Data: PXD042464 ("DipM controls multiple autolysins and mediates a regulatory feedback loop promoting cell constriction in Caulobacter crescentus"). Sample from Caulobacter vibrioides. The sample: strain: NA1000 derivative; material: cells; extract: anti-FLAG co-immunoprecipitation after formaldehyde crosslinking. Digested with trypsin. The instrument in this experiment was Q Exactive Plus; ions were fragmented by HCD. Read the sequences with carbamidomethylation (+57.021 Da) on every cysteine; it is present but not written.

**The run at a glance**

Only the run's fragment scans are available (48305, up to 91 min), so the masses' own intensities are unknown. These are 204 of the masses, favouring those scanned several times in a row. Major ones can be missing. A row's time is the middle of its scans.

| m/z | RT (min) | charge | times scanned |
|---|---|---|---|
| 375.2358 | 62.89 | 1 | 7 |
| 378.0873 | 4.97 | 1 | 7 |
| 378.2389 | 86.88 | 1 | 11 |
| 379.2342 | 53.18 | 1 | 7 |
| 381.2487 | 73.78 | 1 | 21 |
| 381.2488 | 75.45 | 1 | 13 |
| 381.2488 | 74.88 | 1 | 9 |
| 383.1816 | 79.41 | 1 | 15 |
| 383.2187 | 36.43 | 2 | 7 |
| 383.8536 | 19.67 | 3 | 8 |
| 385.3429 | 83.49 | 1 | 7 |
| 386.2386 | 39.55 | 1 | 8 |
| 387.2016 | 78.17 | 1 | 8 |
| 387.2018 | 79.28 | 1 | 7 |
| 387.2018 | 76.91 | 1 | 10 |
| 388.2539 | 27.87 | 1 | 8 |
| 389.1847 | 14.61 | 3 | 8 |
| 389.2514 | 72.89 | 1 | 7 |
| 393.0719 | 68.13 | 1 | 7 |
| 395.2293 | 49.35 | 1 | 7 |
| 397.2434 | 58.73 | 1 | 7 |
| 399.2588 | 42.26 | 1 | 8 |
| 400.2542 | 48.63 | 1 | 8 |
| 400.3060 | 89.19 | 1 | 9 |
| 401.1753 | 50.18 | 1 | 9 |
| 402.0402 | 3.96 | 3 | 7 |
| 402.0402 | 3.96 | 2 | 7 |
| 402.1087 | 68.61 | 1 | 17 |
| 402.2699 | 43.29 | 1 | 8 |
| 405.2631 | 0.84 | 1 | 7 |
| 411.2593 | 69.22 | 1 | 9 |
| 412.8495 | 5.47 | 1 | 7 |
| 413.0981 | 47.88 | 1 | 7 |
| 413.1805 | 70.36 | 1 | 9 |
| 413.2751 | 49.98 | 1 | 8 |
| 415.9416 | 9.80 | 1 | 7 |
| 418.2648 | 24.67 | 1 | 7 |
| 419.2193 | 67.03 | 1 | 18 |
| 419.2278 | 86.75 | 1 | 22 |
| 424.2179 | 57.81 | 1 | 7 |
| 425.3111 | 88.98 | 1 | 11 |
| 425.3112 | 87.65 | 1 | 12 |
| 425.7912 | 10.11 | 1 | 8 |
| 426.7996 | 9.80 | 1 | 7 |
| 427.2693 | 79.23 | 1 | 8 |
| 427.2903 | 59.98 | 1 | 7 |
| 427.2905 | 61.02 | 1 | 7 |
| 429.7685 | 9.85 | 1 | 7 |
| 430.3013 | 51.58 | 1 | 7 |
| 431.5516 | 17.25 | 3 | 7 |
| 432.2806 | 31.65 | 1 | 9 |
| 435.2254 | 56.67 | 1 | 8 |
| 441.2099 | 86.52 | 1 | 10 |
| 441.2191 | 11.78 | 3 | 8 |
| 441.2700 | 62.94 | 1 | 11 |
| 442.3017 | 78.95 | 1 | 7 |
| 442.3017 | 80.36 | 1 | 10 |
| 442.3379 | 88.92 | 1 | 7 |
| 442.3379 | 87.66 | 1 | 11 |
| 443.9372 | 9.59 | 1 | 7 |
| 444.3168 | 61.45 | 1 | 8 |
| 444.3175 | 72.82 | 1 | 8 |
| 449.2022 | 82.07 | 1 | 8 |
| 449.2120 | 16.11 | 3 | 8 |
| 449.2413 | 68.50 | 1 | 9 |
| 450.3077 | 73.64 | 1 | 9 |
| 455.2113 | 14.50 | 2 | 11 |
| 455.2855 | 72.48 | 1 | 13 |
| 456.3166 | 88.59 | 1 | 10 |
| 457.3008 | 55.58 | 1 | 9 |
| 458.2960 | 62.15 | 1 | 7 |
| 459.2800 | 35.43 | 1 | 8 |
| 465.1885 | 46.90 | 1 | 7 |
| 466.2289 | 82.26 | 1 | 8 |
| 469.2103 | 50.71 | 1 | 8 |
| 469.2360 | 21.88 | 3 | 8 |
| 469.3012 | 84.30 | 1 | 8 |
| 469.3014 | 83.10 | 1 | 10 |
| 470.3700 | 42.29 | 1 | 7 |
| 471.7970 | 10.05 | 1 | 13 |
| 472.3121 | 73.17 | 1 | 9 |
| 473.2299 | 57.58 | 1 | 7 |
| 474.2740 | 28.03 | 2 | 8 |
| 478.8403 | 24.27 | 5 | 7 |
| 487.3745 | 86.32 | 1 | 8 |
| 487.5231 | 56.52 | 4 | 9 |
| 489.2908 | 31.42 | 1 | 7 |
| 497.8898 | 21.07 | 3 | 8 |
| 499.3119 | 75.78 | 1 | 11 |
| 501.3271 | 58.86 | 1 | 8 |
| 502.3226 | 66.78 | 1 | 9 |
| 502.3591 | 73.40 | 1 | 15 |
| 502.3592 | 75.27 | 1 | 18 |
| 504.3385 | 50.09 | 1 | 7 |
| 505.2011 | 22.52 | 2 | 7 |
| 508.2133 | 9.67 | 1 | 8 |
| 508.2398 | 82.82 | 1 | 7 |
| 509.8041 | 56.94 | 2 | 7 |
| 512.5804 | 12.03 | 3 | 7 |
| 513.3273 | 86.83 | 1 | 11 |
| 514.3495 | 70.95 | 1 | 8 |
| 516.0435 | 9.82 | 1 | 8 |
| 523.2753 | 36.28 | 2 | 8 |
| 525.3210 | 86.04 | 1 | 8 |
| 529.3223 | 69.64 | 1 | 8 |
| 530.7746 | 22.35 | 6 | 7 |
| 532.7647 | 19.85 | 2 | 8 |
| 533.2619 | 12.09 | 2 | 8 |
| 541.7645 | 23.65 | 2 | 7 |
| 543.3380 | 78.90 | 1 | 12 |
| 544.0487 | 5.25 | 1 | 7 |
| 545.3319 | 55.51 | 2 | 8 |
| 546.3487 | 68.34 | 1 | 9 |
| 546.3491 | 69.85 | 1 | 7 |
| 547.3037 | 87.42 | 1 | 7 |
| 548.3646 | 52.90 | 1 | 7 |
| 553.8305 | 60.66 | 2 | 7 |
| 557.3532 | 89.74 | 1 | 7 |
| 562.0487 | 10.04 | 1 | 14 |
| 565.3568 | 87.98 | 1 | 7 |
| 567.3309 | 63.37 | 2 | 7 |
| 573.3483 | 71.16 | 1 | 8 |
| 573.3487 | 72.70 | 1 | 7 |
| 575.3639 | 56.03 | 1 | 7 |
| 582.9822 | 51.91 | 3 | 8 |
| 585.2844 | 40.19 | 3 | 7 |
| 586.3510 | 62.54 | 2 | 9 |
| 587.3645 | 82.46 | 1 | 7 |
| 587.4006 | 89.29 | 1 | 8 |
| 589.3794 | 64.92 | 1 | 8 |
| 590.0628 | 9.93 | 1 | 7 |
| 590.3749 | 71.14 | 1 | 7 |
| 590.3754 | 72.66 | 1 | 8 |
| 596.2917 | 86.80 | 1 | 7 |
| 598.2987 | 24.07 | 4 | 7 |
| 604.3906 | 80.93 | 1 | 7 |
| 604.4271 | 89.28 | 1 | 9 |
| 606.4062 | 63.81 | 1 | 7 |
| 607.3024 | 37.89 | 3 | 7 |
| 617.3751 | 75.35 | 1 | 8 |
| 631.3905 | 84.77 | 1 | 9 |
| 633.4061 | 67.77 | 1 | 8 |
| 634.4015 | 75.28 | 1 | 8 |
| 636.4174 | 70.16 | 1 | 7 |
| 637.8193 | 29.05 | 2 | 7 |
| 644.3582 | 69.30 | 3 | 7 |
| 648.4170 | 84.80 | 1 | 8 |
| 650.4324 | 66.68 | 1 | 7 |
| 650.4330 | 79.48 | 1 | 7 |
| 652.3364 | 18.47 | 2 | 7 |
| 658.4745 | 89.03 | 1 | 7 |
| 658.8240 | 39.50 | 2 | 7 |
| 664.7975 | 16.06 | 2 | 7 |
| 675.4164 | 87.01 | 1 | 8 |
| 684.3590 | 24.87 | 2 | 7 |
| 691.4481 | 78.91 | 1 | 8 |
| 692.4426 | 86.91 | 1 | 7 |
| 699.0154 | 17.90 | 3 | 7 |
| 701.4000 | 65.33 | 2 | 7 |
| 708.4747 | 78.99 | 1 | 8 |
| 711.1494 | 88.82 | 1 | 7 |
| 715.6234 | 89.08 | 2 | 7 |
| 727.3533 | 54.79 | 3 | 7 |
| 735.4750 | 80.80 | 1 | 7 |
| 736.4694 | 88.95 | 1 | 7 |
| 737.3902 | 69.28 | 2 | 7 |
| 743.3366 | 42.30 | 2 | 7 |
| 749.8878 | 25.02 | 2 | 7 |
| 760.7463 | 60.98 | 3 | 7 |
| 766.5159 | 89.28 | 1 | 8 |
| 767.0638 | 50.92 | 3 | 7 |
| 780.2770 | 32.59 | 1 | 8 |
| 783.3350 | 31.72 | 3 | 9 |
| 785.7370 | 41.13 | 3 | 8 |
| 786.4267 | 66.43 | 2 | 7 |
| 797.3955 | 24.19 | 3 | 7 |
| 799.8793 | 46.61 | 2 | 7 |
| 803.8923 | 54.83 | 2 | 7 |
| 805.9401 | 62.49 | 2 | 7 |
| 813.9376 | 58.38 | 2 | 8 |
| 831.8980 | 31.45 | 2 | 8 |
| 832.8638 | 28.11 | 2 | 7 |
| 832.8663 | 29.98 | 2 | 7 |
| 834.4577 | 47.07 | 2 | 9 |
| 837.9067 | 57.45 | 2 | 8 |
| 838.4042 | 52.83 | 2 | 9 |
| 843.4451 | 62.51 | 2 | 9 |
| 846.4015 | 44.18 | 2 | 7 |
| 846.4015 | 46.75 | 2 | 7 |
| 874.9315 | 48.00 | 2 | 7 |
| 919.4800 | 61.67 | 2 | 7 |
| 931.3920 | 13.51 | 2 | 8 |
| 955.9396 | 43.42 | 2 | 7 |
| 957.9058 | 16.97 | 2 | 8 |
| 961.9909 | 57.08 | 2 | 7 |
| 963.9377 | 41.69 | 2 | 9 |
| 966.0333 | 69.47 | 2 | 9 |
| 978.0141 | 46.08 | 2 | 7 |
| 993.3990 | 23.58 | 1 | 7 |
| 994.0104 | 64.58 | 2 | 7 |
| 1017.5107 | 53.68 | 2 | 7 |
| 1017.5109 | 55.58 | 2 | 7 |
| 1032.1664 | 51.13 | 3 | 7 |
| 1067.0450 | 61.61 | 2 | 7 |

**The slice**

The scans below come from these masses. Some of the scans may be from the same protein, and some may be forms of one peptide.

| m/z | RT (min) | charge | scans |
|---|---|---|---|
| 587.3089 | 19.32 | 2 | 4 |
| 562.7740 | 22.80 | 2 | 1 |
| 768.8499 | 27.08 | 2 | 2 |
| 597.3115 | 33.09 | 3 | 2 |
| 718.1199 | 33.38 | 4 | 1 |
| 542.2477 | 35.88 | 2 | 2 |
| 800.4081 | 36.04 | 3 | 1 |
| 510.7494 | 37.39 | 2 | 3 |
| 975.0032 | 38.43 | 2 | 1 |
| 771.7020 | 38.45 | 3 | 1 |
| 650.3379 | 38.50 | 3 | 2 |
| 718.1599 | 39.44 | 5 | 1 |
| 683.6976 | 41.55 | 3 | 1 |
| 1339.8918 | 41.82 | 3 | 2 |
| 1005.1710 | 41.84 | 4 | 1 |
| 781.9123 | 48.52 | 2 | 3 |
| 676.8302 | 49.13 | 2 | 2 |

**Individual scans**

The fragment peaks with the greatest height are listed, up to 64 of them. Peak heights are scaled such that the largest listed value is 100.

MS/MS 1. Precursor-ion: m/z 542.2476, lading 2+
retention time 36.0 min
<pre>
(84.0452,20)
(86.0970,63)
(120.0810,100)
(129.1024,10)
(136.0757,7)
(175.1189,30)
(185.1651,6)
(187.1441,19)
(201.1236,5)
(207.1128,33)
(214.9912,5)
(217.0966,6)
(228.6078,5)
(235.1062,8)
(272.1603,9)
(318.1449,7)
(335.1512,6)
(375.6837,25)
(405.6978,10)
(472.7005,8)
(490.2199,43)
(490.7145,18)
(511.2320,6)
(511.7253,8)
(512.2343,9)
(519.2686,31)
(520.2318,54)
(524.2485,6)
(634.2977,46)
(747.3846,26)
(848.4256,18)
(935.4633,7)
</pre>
Plausible peptides: no confident match

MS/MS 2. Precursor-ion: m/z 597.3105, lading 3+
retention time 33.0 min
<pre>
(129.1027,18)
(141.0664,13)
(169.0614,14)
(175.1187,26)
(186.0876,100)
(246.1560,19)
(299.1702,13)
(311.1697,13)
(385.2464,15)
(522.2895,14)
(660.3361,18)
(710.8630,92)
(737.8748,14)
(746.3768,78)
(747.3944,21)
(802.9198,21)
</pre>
Plausible peptides:
  ANLATFEAQRAEIEAR (prob. 0.90)
Protein: Large ribosomal subunit protein bL9 (rplI, B8GVN4)
Peak assignments: 175.1187 is y1 | 246.1560 is y2 | 522.2895 is y9²⁺ | 660.3361 is y11²⁺ | 710.8630 is y12²⁺ | 746.3768 is y13²⁺ | 802.9198 is y14²⁺ | 186.0876 is b2 | 299.1702 is b3 | 737.8748 is y13-NH3²⁺ | 169.0614 is b2-NH3

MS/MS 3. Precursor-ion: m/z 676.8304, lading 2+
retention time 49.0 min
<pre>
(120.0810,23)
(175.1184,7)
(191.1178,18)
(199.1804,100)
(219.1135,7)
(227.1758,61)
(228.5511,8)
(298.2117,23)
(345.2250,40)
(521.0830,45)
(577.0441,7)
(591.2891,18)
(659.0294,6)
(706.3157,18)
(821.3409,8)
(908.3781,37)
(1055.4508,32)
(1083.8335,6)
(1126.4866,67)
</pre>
Plausible peptides:
  LIAFSDDMDGLR (prob. 0.99)
Protein: Lysine--tRNA ligase (lysS, B8GXH3)
Peak assignments: 175.1184 is y1 | 345.2250 is y3 | 591.2891 is y5 | 706.3157 is y6 | 821.3409 is y7 | 908.3781 is y8 | 1055.4508 is y9 | 1126.4866 is y10 | 227.1758 is b2 | 298.2117 is b3 | 199.1804 is a2 | 191.1178 is int AF-CO | 219.1135 is int AF | 120.0810 is F immonium

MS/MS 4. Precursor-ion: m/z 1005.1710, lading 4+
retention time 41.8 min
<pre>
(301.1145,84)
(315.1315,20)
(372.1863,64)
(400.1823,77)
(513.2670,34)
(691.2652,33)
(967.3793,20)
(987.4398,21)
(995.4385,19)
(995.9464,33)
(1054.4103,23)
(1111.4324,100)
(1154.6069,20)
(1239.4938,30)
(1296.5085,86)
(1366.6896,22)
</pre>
Plausible peptides:
  GENVINSQFEEDRAAEAEAAQDM(+15.99)AEGGAGSFEGDHYEA (prob. 0.90)
Protein: Large ribosomal subunit protein bL9 (rplI, B8GVN4)
Peak assignments: 691.2652 is y6 | 967.3793 is y8 | 1054.4103 is y9 | 1111.4324 is y10 | 1239.4938 is y12 | 1296.5085 is y13 | 301.1145 is b3 | 400.1823 is b4 | 513.2670 is b5 | 995.4385 is b18²⁺ | 372.1863 is a4 | 315.1315 is int AQD | 995.9464 is b18²⁺+i

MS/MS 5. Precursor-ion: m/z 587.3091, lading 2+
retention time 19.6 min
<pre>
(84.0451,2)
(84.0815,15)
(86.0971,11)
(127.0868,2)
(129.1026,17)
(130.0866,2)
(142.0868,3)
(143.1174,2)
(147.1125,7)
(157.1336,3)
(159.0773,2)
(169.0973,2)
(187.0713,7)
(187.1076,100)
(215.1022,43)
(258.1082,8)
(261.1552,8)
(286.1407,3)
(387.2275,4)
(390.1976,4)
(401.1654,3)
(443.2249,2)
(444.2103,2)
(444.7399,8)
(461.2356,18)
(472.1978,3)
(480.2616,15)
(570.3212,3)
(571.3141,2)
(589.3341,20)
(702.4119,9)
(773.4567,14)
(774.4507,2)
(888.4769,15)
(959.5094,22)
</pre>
Plausible peptides:
  DVADAIKAEGGK (prob. 0.99)
Protein: Large ribosomal subunit protein bL9 (rplI, B8GVN4)
Peak assignments: 147.1125 is y1 | 261.1552 is y3 | 390.1976 is y4 | 461.2356 is y5 | 589.3341 is y6 | 702.4119 is y7 | 773.4567 is y8 | 387.2275 is y8²⁺ | 888.4769 is y9 | 444.7399 is y9²⁺ | 959.5094 is y10 | 480.2616 is y10²⁺ | 215.1022 is b2 | 286.1407 is b3 | 401.1654 is b4 | 472.1978 is b5 | 129.1026 is y1-H2O | 130.0866 is y1-NH3 | 443.2249 is y5-H2O | 444.2103 is y5-NH3 | 571.3141 is y6-H2O | 187.1076 is a2 | 159.0773 is int AD-CO | 187.0713 is int AD | 258.1082 is int ADA | 84.0451 is E-H2O immonium | 84.0815 is K-NH3 immonium | 86.0971 is L/I immonium

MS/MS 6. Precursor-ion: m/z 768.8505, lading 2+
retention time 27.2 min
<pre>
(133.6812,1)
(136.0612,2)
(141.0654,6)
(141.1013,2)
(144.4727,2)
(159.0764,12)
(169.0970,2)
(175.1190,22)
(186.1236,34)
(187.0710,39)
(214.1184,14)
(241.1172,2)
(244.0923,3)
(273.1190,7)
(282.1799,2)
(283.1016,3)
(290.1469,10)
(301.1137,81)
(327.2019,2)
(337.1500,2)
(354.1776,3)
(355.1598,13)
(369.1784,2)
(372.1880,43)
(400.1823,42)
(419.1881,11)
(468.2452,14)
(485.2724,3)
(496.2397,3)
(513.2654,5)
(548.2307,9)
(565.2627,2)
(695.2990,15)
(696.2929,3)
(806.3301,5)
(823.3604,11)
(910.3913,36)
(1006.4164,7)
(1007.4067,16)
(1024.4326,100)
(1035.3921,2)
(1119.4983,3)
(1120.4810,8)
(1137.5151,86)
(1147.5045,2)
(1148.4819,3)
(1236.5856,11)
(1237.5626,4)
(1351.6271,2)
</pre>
Relative to scan 4, the neutral mass is about 2480.97 Da lighter. Recurring here: scan 4's b3, b4 and b5.
Plausible peptides:
  GENVINSQFEEDR (prob. 0.99)
Protein: Large ribosomal subunit protein bL9 (rplI, B8GVN4)
Peak assignments: 175.1190 is y1 | 290.1469 is y2 | 419.1881 is y3 | 548.2307 is y4 | 695.2990 is y5 | 823.3604 is y6 | 910.3913 is y7 | 1024.4326 is y8 | 1137.5151 is y9 | 1236.5856 is y10 | 187.0710 is b2 | 301.1137 is b3 | 400.1823 is b4 | 513.2654 is b5 | 806.3301 is y6-NH3 | 1006.4164 is y8-H2O | 1007.4067 is y8-NH3 | 1119.4983 is y9-H2O | 1120.4810 is y9-NH3 | 283.1016 is b3-H2O | 496.2397 is b5-NH3 | 159.0764 is a2 | 273.1190 is a3 | 372.1880 is a4 | 485.2724 is a5 | 186.1236 is int NV-CO | 214.1184 is int NV | 244.0923 is int EN | 327.2019 is int NVI

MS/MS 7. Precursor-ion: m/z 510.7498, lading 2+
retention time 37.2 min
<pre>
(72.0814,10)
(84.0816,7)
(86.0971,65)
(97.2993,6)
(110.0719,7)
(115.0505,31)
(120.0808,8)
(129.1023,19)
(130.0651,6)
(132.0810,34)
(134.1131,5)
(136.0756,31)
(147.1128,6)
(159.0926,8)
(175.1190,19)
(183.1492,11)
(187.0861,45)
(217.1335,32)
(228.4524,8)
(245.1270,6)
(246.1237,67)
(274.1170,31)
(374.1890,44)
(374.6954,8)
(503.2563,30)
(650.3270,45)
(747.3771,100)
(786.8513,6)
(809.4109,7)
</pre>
Plausible peptides:
  SWPFEQAR (prob. 0.99)
Protein: Lysine--tRNA ligase (lysS, B8GXH3)
Peak assignments: 175.1190 is y1 | 503.2563 is y4 | 650.3270 is y5 | 747.3771 is y6 | 374.1890 is y6²⁺ | 274.1170 is b2 | 246.1237 is a2 | 217.1335 is int PF-CO | 245.1270 is int PF | 120.0808 is F immonium | 159.0926 is W immonium

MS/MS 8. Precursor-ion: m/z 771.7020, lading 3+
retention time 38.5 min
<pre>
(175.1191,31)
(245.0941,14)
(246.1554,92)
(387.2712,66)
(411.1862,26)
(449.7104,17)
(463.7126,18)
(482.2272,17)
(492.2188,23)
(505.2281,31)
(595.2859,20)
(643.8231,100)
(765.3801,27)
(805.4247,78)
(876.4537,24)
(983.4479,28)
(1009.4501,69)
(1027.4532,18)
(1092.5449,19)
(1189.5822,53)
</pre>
Plausible peptides:
  (+42.01)-SDPHRGAYTPPTDAPLSFDAR (prob. 0.90)
Protein: Cell division protein FtsN (ftsN, B8GX61)
Peak assignments: 175.1191 is y1 | 246.1554 is y2 | 595.2859 is y5 | 805.4247 is y7 | 876.4537 is y8 | 1092.5449 is y10 | 1189.5822 is y11 | 643.8231 is y12²⁺ | 463.7126 is b8²⁺ | 1027.4532 is b9 | 1009.4501 is b9-H2O | 505.2281 is b9-H2O²⁺ | 411.1862 is int PPTD | 482.2272 is int PPTDA

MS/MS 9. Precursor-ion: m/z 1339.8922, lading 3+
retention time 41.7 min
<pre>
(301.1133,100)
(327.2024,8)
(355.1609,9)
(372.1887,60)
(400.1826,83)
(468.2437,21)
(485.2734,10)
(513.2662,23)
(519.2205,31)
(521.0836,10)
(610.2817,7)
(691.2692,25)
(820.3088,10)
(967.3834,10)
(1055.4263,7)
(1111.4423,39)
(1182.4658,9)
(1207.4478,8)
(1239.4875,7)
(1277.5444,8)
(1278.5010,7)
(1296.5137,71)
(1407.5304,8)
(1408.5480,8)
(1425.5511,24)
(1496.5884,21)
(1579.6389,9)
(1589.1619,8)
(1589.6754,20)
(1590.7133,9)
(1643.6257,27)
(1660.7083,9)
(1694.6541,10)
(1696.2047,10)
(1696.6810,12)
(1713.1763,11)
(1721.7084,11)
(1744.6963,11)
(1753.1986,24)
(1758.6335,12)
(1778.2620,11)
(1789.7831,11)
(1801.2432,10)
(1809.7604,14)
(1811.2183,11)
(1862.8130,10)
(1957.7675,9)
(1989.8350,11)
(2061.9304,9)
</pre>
The same neutral mass as scan 4, at another charge and at about the same time. Recurring here: that scan's b3, b4, b5, y6, y8, y10, y12 and y13.
Plausible peptides:
  GENVINSQFEEDRAAEAEAAQDM(+15.99)AEGGAGSFEGDHYEA (prob. 0.90)
Protein: Large ribosomal subunit protein bL9 (rplI, B8GVN4)
Peak assignments: 519.2205 is y4 | 691.2692 is y6 | 820.3088 is y7 | 967.3834 is y8 | 1111.4423 is y10 | 1182.4658 is y11 | 1239.4875 is y12 | 1296.5137 is y13 | 1425.5511 is y14 | 1496.5884 is y15 | 1643.6257 is y16 | 1758.6335 is y17 | 1957.7675 is y19 | 1753.1986 is y33²⁺ | 1809.7604 is y34²⁺ | 301.1133 is b3 | 400.1826 is b4 | 513.2662 is b5 | 1789.7831 is b16 | 1278.5010 is y13-H2O | 1407.5304 is y14-H2O | 1694.6541 is y17-CH4SO | 1579.6389 is y30-H2O²⁺ | 1744.6963 is y33-NH3²⁺ | 1801.2432 is y34-NH3²⁺ | 610.2817 is b6-NH3 | 372.1887 is a4 | 485.2734 is a5 | 327.2024 is int NVI

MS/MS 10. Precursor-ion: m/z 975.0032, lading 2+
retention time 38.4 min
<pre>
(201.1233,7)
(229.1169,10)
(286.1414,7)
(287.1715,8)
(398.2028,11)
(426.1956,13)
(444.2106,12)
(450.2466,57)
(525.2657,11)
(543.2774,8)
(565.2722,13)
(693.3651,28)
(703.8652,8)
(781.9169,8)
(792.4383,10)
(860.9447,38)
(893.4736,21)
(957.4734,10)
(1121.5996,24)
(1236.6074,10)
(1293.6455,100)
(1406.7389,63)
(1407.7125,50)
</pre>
Plausible peptides:
  VEGTGVLGDEVTVKDGFAR (prob. 0.99)
Protein: Large ribosomal subunit protein bL9 (rplI, B8GVN4)
Peak assignments: 450.2466 is y4 | 565.2722 is y5 | 693.3651 is y6 | 792.4383 is y7 | 893.4736 is y8 | 1121.5996 is y10 | 1236.6074 is y11 | 1293.6455 is y12 | 1406.7389 is y13 | 703.8652 is y13²⁺ | 781.9169 is y15²⁺ | 860.9447 is y17²⁺ | 229.1169 is b2 | 286.1414 is b3 | 444.2106 is b5 | 543.2774 is b6 | 426.1956 is b5-H2O | 525.2657 is b6-H2O | 201.1233 is a2

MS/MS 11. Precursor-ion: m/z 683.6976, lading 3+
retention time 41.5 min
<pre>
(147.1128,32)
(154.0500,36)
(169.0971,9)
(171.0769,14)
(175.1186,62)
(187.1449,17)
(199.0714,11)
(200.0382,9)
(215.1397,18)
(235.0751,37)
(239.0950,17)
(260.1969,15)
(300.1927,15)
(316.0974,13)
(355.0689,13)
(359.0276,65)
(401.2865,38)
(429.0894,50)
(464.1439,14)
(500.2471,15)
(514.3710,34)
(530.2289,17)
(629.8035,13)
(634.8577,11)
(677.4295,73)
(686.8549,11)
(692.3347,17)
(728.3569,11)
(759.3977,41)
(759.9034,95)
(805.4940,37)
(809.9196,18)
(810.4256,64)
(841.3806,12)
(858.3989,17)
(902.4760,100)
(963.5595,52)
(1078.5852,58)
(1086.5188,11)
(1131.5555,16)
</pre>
Plausible peptides:
  ESAAKNGEALDGTQYILIR (prob. 0.90)
Protein: Large ribosomal subunit protein bL9 (rplI, B8GVN4)
Peak assignments: 175.1186 is y1 | 401.2865 is y3 | 514.3710 is y4 | 677.4295 is y5 | 805.4940 is y6 | 963.5595 is y8 | 1078.5852 is y9 | 858.3989 is b9 | 1086.5188 is b11 | 199.0714 is b2-H2O

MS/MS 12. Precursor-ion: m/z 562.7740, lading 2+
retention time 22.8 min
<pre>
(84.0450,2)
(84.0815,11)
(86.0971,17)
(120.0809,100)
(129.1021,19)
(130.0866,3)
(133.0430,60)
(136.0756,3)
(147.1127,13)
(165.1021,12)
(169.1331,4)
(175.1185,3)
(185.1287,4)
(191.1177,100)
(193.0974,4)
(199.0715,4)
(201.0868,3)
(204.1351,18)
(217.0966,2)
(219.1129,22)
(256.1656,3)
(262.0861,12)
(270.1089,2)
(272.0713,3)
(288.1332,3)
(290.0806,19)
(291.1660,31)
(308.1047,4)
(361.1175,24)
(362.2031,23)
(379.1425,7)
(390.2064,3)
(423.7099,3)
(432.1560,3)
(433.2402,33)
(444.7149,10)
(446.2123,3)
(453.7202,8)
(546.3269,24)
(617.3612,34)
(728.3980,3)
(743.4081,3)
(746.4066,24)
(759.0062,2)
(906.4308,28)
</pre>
Plausible peptides:
  AFCEAIAASGK (prob. 0.99)
Protein: Cell division protein FtsN (ftsN, B8GX61)
Peak assignments: 147.1127 is y1 | 204.1351 is y2 | 291.1660 is y3 | 362.2031 is y4 | 433.2402 is y5 | 546.3269 is y6 | 617.3612 is y7 | 746.4066 is y8 | 906.4308 is y9 | 453.7202 is y9²⁺ | 219.1129 is b2 | 379.1425 is b3 | 129.1021 is y1-H2O | 130.0866 is y1-NH3 | 728.3980 is y8-H2O | 444.7149 is y9-H2O²⁺ | 191.1177 is a2 | 185.1287 is int AI | 201.0868 is int EA | 256.1656 is int AIA | 262.0861 is int CE-CO | 272.0713 is int CE-H2O | 290.0806 is int CE | 308.1047 is int FC | 361.1175 is int CEA | 84.0450 is E-H2O immonium | 84.0815 is K-NH3 immonium | 86.0971 is L/I immonium | 120.0809 is F immonium | 133.0430 is C(cam) immonium

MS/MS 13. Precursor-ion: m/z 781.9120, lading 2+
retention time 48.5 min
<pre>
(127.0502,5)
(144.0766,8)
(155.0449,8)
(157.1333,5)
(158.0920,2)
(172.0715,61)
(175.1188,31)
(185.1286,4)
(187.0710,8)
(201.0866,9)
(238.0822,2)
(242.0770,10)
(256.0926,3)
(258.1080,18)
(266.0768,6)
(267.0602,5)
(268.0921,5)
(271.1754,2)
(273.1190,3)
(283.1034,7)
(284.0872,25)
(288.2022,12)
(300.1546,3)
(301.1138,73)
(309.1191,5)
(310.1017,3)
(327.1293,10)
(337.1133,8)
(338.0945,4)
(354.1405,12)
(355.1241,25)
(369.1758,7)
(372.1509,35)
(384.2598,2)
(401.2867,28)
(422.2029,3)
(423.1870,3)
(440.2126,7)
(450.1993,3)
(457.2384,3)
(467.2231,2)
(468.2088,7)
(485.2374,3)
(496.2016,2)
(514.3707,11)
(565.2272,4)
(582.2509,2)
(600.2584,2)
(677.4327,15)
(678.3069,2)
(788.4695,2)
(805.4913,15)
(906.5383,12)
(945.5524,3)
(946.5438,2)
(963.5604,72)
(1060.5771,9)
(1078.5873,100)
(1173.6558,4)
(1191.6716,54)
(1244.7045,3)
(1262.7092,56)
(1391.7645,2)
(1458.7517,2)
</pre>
Relative to scan 11, the neutral mass is about 486.26 Da lighter. Recurring here: scan 11's y1, y3, y4, y5, y6, y8 and y9. Shifted by that mass: scan 11's b11 to 600.2584 (b6 here).
Plausible peptides:
  NGEALDGTQYILIR (prob. 0.99)
Protein: Large ribosomal subunit protein bL9 (rplI, B8GVN4)
Peak assignments: 175.1188 is y1 | 288.2022 is y2 | 401.2867 is y3 | 514.3707 is y4 | 677.4327 is y5 | 805.4913 is y6 | 906.5383 is y7 | 963.5604 is y8 | 1078.5873 is y9 | 1191.6716 is y10 | 1262.7092 is y11 | 172.0715 is b2 | 301.1138 is b3 | 372.1509 is b4 | 485.2374 is b5 | 600.2584 is b6 | 158.0920 is y1-NH3 | 271.1754 is y2-NH3 | 384.2598 is y3-NH3 | 788.4695 is y6-NH3 | 945.5524 is y8-H2O | 1060.5771 is y9-H2O | 1173.6558 is y10-H2O | 1244.7045 is y11-H2O | 155.0449 is b2-NH3 | 283.1034 is b3-H2O | 284.0872 is b3-NH3 | 354.1405 is b4-H2O | 355.1241 is b4-NH3 | 467.2231 is b5-H2O | 468.2088 is b5-NH3 | 582.2509 is b6-H2O | 144.0766 is a2 | 273.1190 is a3 | 457.2384 is a5 | 157.1333 is int AL-CO | 185.1286 is int AL | 187.0710 is int GE | 201.0866 is int EA | 258.1080 is int GEA | 300.1546 is int ALD | 450.1993 is int GTQY

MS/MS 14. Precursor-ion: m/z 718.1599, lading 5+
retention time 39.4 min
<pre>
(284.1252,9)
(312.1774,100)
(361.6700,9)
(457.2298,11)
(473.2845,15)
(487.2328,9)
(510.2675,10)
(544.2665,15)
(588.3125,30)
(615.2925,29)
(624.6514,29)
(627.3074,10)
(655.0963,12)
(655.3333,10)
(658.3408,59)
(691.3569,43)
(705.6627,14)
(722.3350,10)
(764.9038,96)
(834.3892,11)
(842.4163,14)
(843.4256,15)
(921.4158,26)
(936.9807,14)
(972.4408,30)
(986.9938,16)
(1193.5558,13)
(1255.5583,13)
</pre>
Plausible peptides:
  ACGVQVVEEPEGFIVTGTGQPPKGGATVVTHGDHR (prob. 0.90)
Protein: 3-phosphoshikimate 1-carboxyvinyltransferase (aroA, B8H6A8)
Peak assignments: 312.1774 is y2 | 722.3350 is y6 | 361.6700 is y6²⁺ | 764.9038 is y15²⁺ | 510.2675 is y15³⁺ | 624.6514 is y19³⁺ | 986.9938 is y20²⁺ | 658.3408 is y20³⁺ | 691.3569 is y21³⁺ | 615.2925 is b6 | 972.4408 is b9 | 1255.5583 is b12 | 284.1252 is int PEG | 457.2298 is int VVEE

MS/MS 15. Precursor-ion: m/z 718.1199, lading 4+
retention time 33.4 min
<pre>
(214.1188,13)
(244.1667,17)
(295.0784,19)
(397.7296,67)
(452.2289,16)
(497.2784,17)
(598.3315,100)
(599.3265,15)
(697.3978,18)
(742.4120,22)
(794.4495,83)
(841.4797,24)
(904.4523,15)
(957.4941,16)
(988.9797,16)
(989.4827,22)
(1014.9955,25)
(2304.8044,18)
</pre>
Plausible peptides:
  NVEKGTIVFEDEDGSKVEVPVTGGHVK (prob. 0.90)
Protein: Lysine--tRNA ligase (lysS, B8GXH3)
Peak assignments: 497.2784 is y5 | 598.3315 is y6 | 697.3978 is y7 | 794.4495 is y8 | 397.7296 is y8²⁺ | 1014.9955 is y19²⁺ | 214.1188 is b2 | 742.4120 is b7 | 841.4797 is b8 | 988.9797 is b18²⁺ | 989.4827 is b18²⁺+i

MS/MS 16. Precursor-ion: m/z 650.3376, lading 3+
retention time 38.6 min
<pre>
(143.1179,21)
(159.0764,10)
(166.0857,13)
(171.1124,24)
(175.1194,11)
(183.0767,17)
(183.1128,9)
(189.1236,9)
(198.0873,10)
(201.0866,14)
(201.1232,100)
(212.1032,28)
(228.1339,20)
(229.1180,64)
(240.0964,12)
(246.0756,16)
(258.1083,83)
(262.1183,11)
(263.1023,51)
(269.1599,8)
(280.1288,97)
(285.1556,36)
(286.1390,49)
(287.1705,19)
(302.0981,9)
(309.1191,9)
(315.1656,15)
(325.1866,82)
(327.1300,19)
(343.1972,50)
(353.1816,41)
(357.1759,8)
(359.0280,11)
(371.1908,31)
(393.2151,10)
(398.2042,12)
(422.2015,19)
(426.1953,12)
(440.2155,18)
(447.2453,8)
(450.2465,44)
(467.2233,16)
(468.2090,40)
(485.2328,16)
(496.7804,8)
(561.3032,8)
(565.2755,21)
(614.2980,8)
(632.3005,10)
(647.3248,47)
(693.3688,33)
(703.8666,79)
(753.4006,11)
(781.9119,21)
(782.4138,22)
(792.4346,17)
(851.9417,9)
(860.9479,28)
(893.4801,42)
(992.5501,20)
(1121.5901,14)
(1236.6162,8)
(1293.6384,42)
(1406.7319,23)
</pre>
Same neutral mass as scan 10, in a different charge state and at about the same time. The peaks in common include scan 10's y8, y10, y11, y12, y13, y13²⁺, y15²⁺ and y17²⁺.
Plausible peptides:
  VEGTGVLGDEVTVKDGFAR (prob. 0.99)
Protein: Large ribosomal subunit protein bL9 (rplI, B8GVN4)
Peak assignments: 175.1194 is y1 | 450.2465 is y4 | 565.2755 is y5 | 693.3688 is y6 | 792.4346 is y7 | 893.4801 is y8 | 447.2453 is y8²⁺ | 992.5501 is y9 | 496.7804 is y9²⁺ | 1121.5901 is y10 | 561.3032 is y10²⁺ | 1236.6162 is y11 | 1293.6384 is y12 | 647.3248 is y12²⁺ | 1406.7319 is y13 | 703.8666 is y13²⁺ | 753.4006 is y14²⁺ | 781.9119 is y15²⁺ | 860.9479 is y17²⁺ | 229.1180 is b2 | 286.1390 is b3 | 851.9417 is y17-H2O²⁺ | 426.1953 is b5-H2O | 201.1232 is a2 | 143.1179 is int LG-CO | 159.0764 is int GT | 171.1124 is int LG | 302.0981 is int GDE | 315.1656 is int GTGV | 343.1972 is int VKD | 782.4138 is y15²⁺+i

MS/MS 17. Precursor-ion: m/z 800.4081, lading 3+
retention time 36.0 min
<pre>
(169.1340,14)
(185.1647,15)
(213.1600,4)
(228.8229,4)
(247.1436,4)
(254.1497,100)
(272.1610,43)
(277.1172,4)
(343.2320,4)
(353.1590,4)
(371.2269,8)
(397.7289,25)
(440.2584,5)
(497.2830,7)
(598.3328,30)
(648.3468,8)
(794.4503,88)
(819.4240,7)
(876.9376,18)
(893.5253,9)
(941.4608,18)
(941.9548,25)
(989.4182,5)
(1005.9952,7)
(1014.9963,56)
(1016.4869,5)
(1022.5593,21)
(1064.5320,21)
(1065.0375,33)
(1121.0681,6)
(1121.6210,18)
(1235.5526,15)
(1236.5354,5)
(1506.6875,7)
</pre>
Compared with scan 15, the neutral mass is about 470.25 Da lighter. Shared peaks include that scan's y5, y6, y8, y8²⁺ and y19²⁺. Moved by the same mass: that scan's b7 to 272.1610 (b3 here), b8 to 371.2269 (b4 here).
Plausible peptides:
  GTIVFEDEDGSKVEVPVTGGHVK (prob. 0.99)
Protein: Lysine--tRNA ligase (lysS, B8GXH3)
Peak assignments: 440.2584 is y4 | 497.2830 is y5 | 598.3328 is y6 | 794.4503 is y8 | 397.7289 is y8²⁺ | 893.5253 is y9 | 1022.5593 is y10 | 1121.6210 is y11 | 819.4240 is y16²⁺ | 876.9376 is y17²⁺ | 941.4608 is y18²⁺ | 1014.9963 is y19²⁺ | 1064.5320 is y20²⁺ | 1121.0681 is y21²⁺ | 272.1610 is b3 | 371.2269 is b4 | 1506.6875 is b14 | 1005.9952 is y19-H2O²⁺ | 254.1497 is b3-H2O | 343.2320 is a4 | 185.1647 is int IV-CO | 213.1600 is int IV | 247.1436 is int VF | 277.1172 is int FE | 353.1590 is int TGGH | 941.9548 is y18²⁺+i | 1065.0375 is y20²⁺+i

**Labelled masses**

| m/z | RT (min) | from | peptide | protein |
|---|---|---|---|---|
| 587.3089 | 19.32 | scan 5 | DVADAIKAEGGK | rplI |
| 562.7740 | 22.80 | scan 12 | AFCEAIAASGK | ftsN |
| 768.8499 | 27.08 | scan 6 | GENVINSQFEEDR | rplI |
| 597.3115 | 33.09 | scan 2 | ANLATFEAQRAEIEAR | rplI |
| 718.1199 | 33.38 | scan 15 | NVEKGTIVFEDEDGSKVEVPVTGGHVK | lysS |
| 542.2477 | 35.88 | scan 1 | no label | - |
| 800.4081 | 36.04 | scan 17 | GTIVFEDEDGSKVEVPVTGGHVK | lysS |
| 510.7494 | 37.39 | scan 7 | SWPFEQAR | lysS |
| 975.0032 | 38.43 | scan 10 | VEGTGVLGDEVTVKDGFAR | rplI |
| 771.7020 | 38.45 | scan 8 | (+42.01)-SDPHRGAYTPPTDAPLSFDAR | ftsN |
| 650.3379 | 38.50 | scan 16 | VEGTGVLGDEVTVKDGFAR | rplI |
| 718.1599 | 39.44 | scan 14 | ACGVQVVEEPEGFIVTGTGQPPKGGATVVTHGDHR | aroA |
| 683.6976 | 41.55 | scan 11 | ESAAKNGEALDGTQYILIR | rplI |
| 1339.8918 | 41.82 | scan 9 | GENVINSQFEEDRAAEAEAAQDM(+15.99)AEGGAGSFEGDHYEA | rplI |
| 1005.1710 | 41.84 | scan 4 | GENVINSQFEEDRAAEAEAAQDM(+15.99)AEGGAGSFEGDHYEA | rplI |
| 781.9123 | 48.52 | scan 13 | NGEALDGTQYILIR | rplI |
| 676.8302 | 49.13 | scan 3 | LIAFSDDMDGLR | lysS |

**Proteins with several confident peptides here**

- Scans 2, 4, 5, 6, 9, 10, 11, 13 and 16: 7 peptides of Large ribosomal subunit protein bL9 (rplI, B8GVN4). These scans cover residues 9-27, 42-57, 63-81, 97-108 and 157-194 of its 194 residues.
- Scans 3, 7, 15 and 17: 4 peptides of Lysine--tRNA ligase (lysS, B8GXH3). These scans cover residues 14-21, 106-117 and 235-261 of its 552 residues.
- Scans 8 and 12: 2 peptides of Cell division protein FtsN (ftsN, B8GX61). These scans cover residues 2-22 and 251-261 of its 266 residues.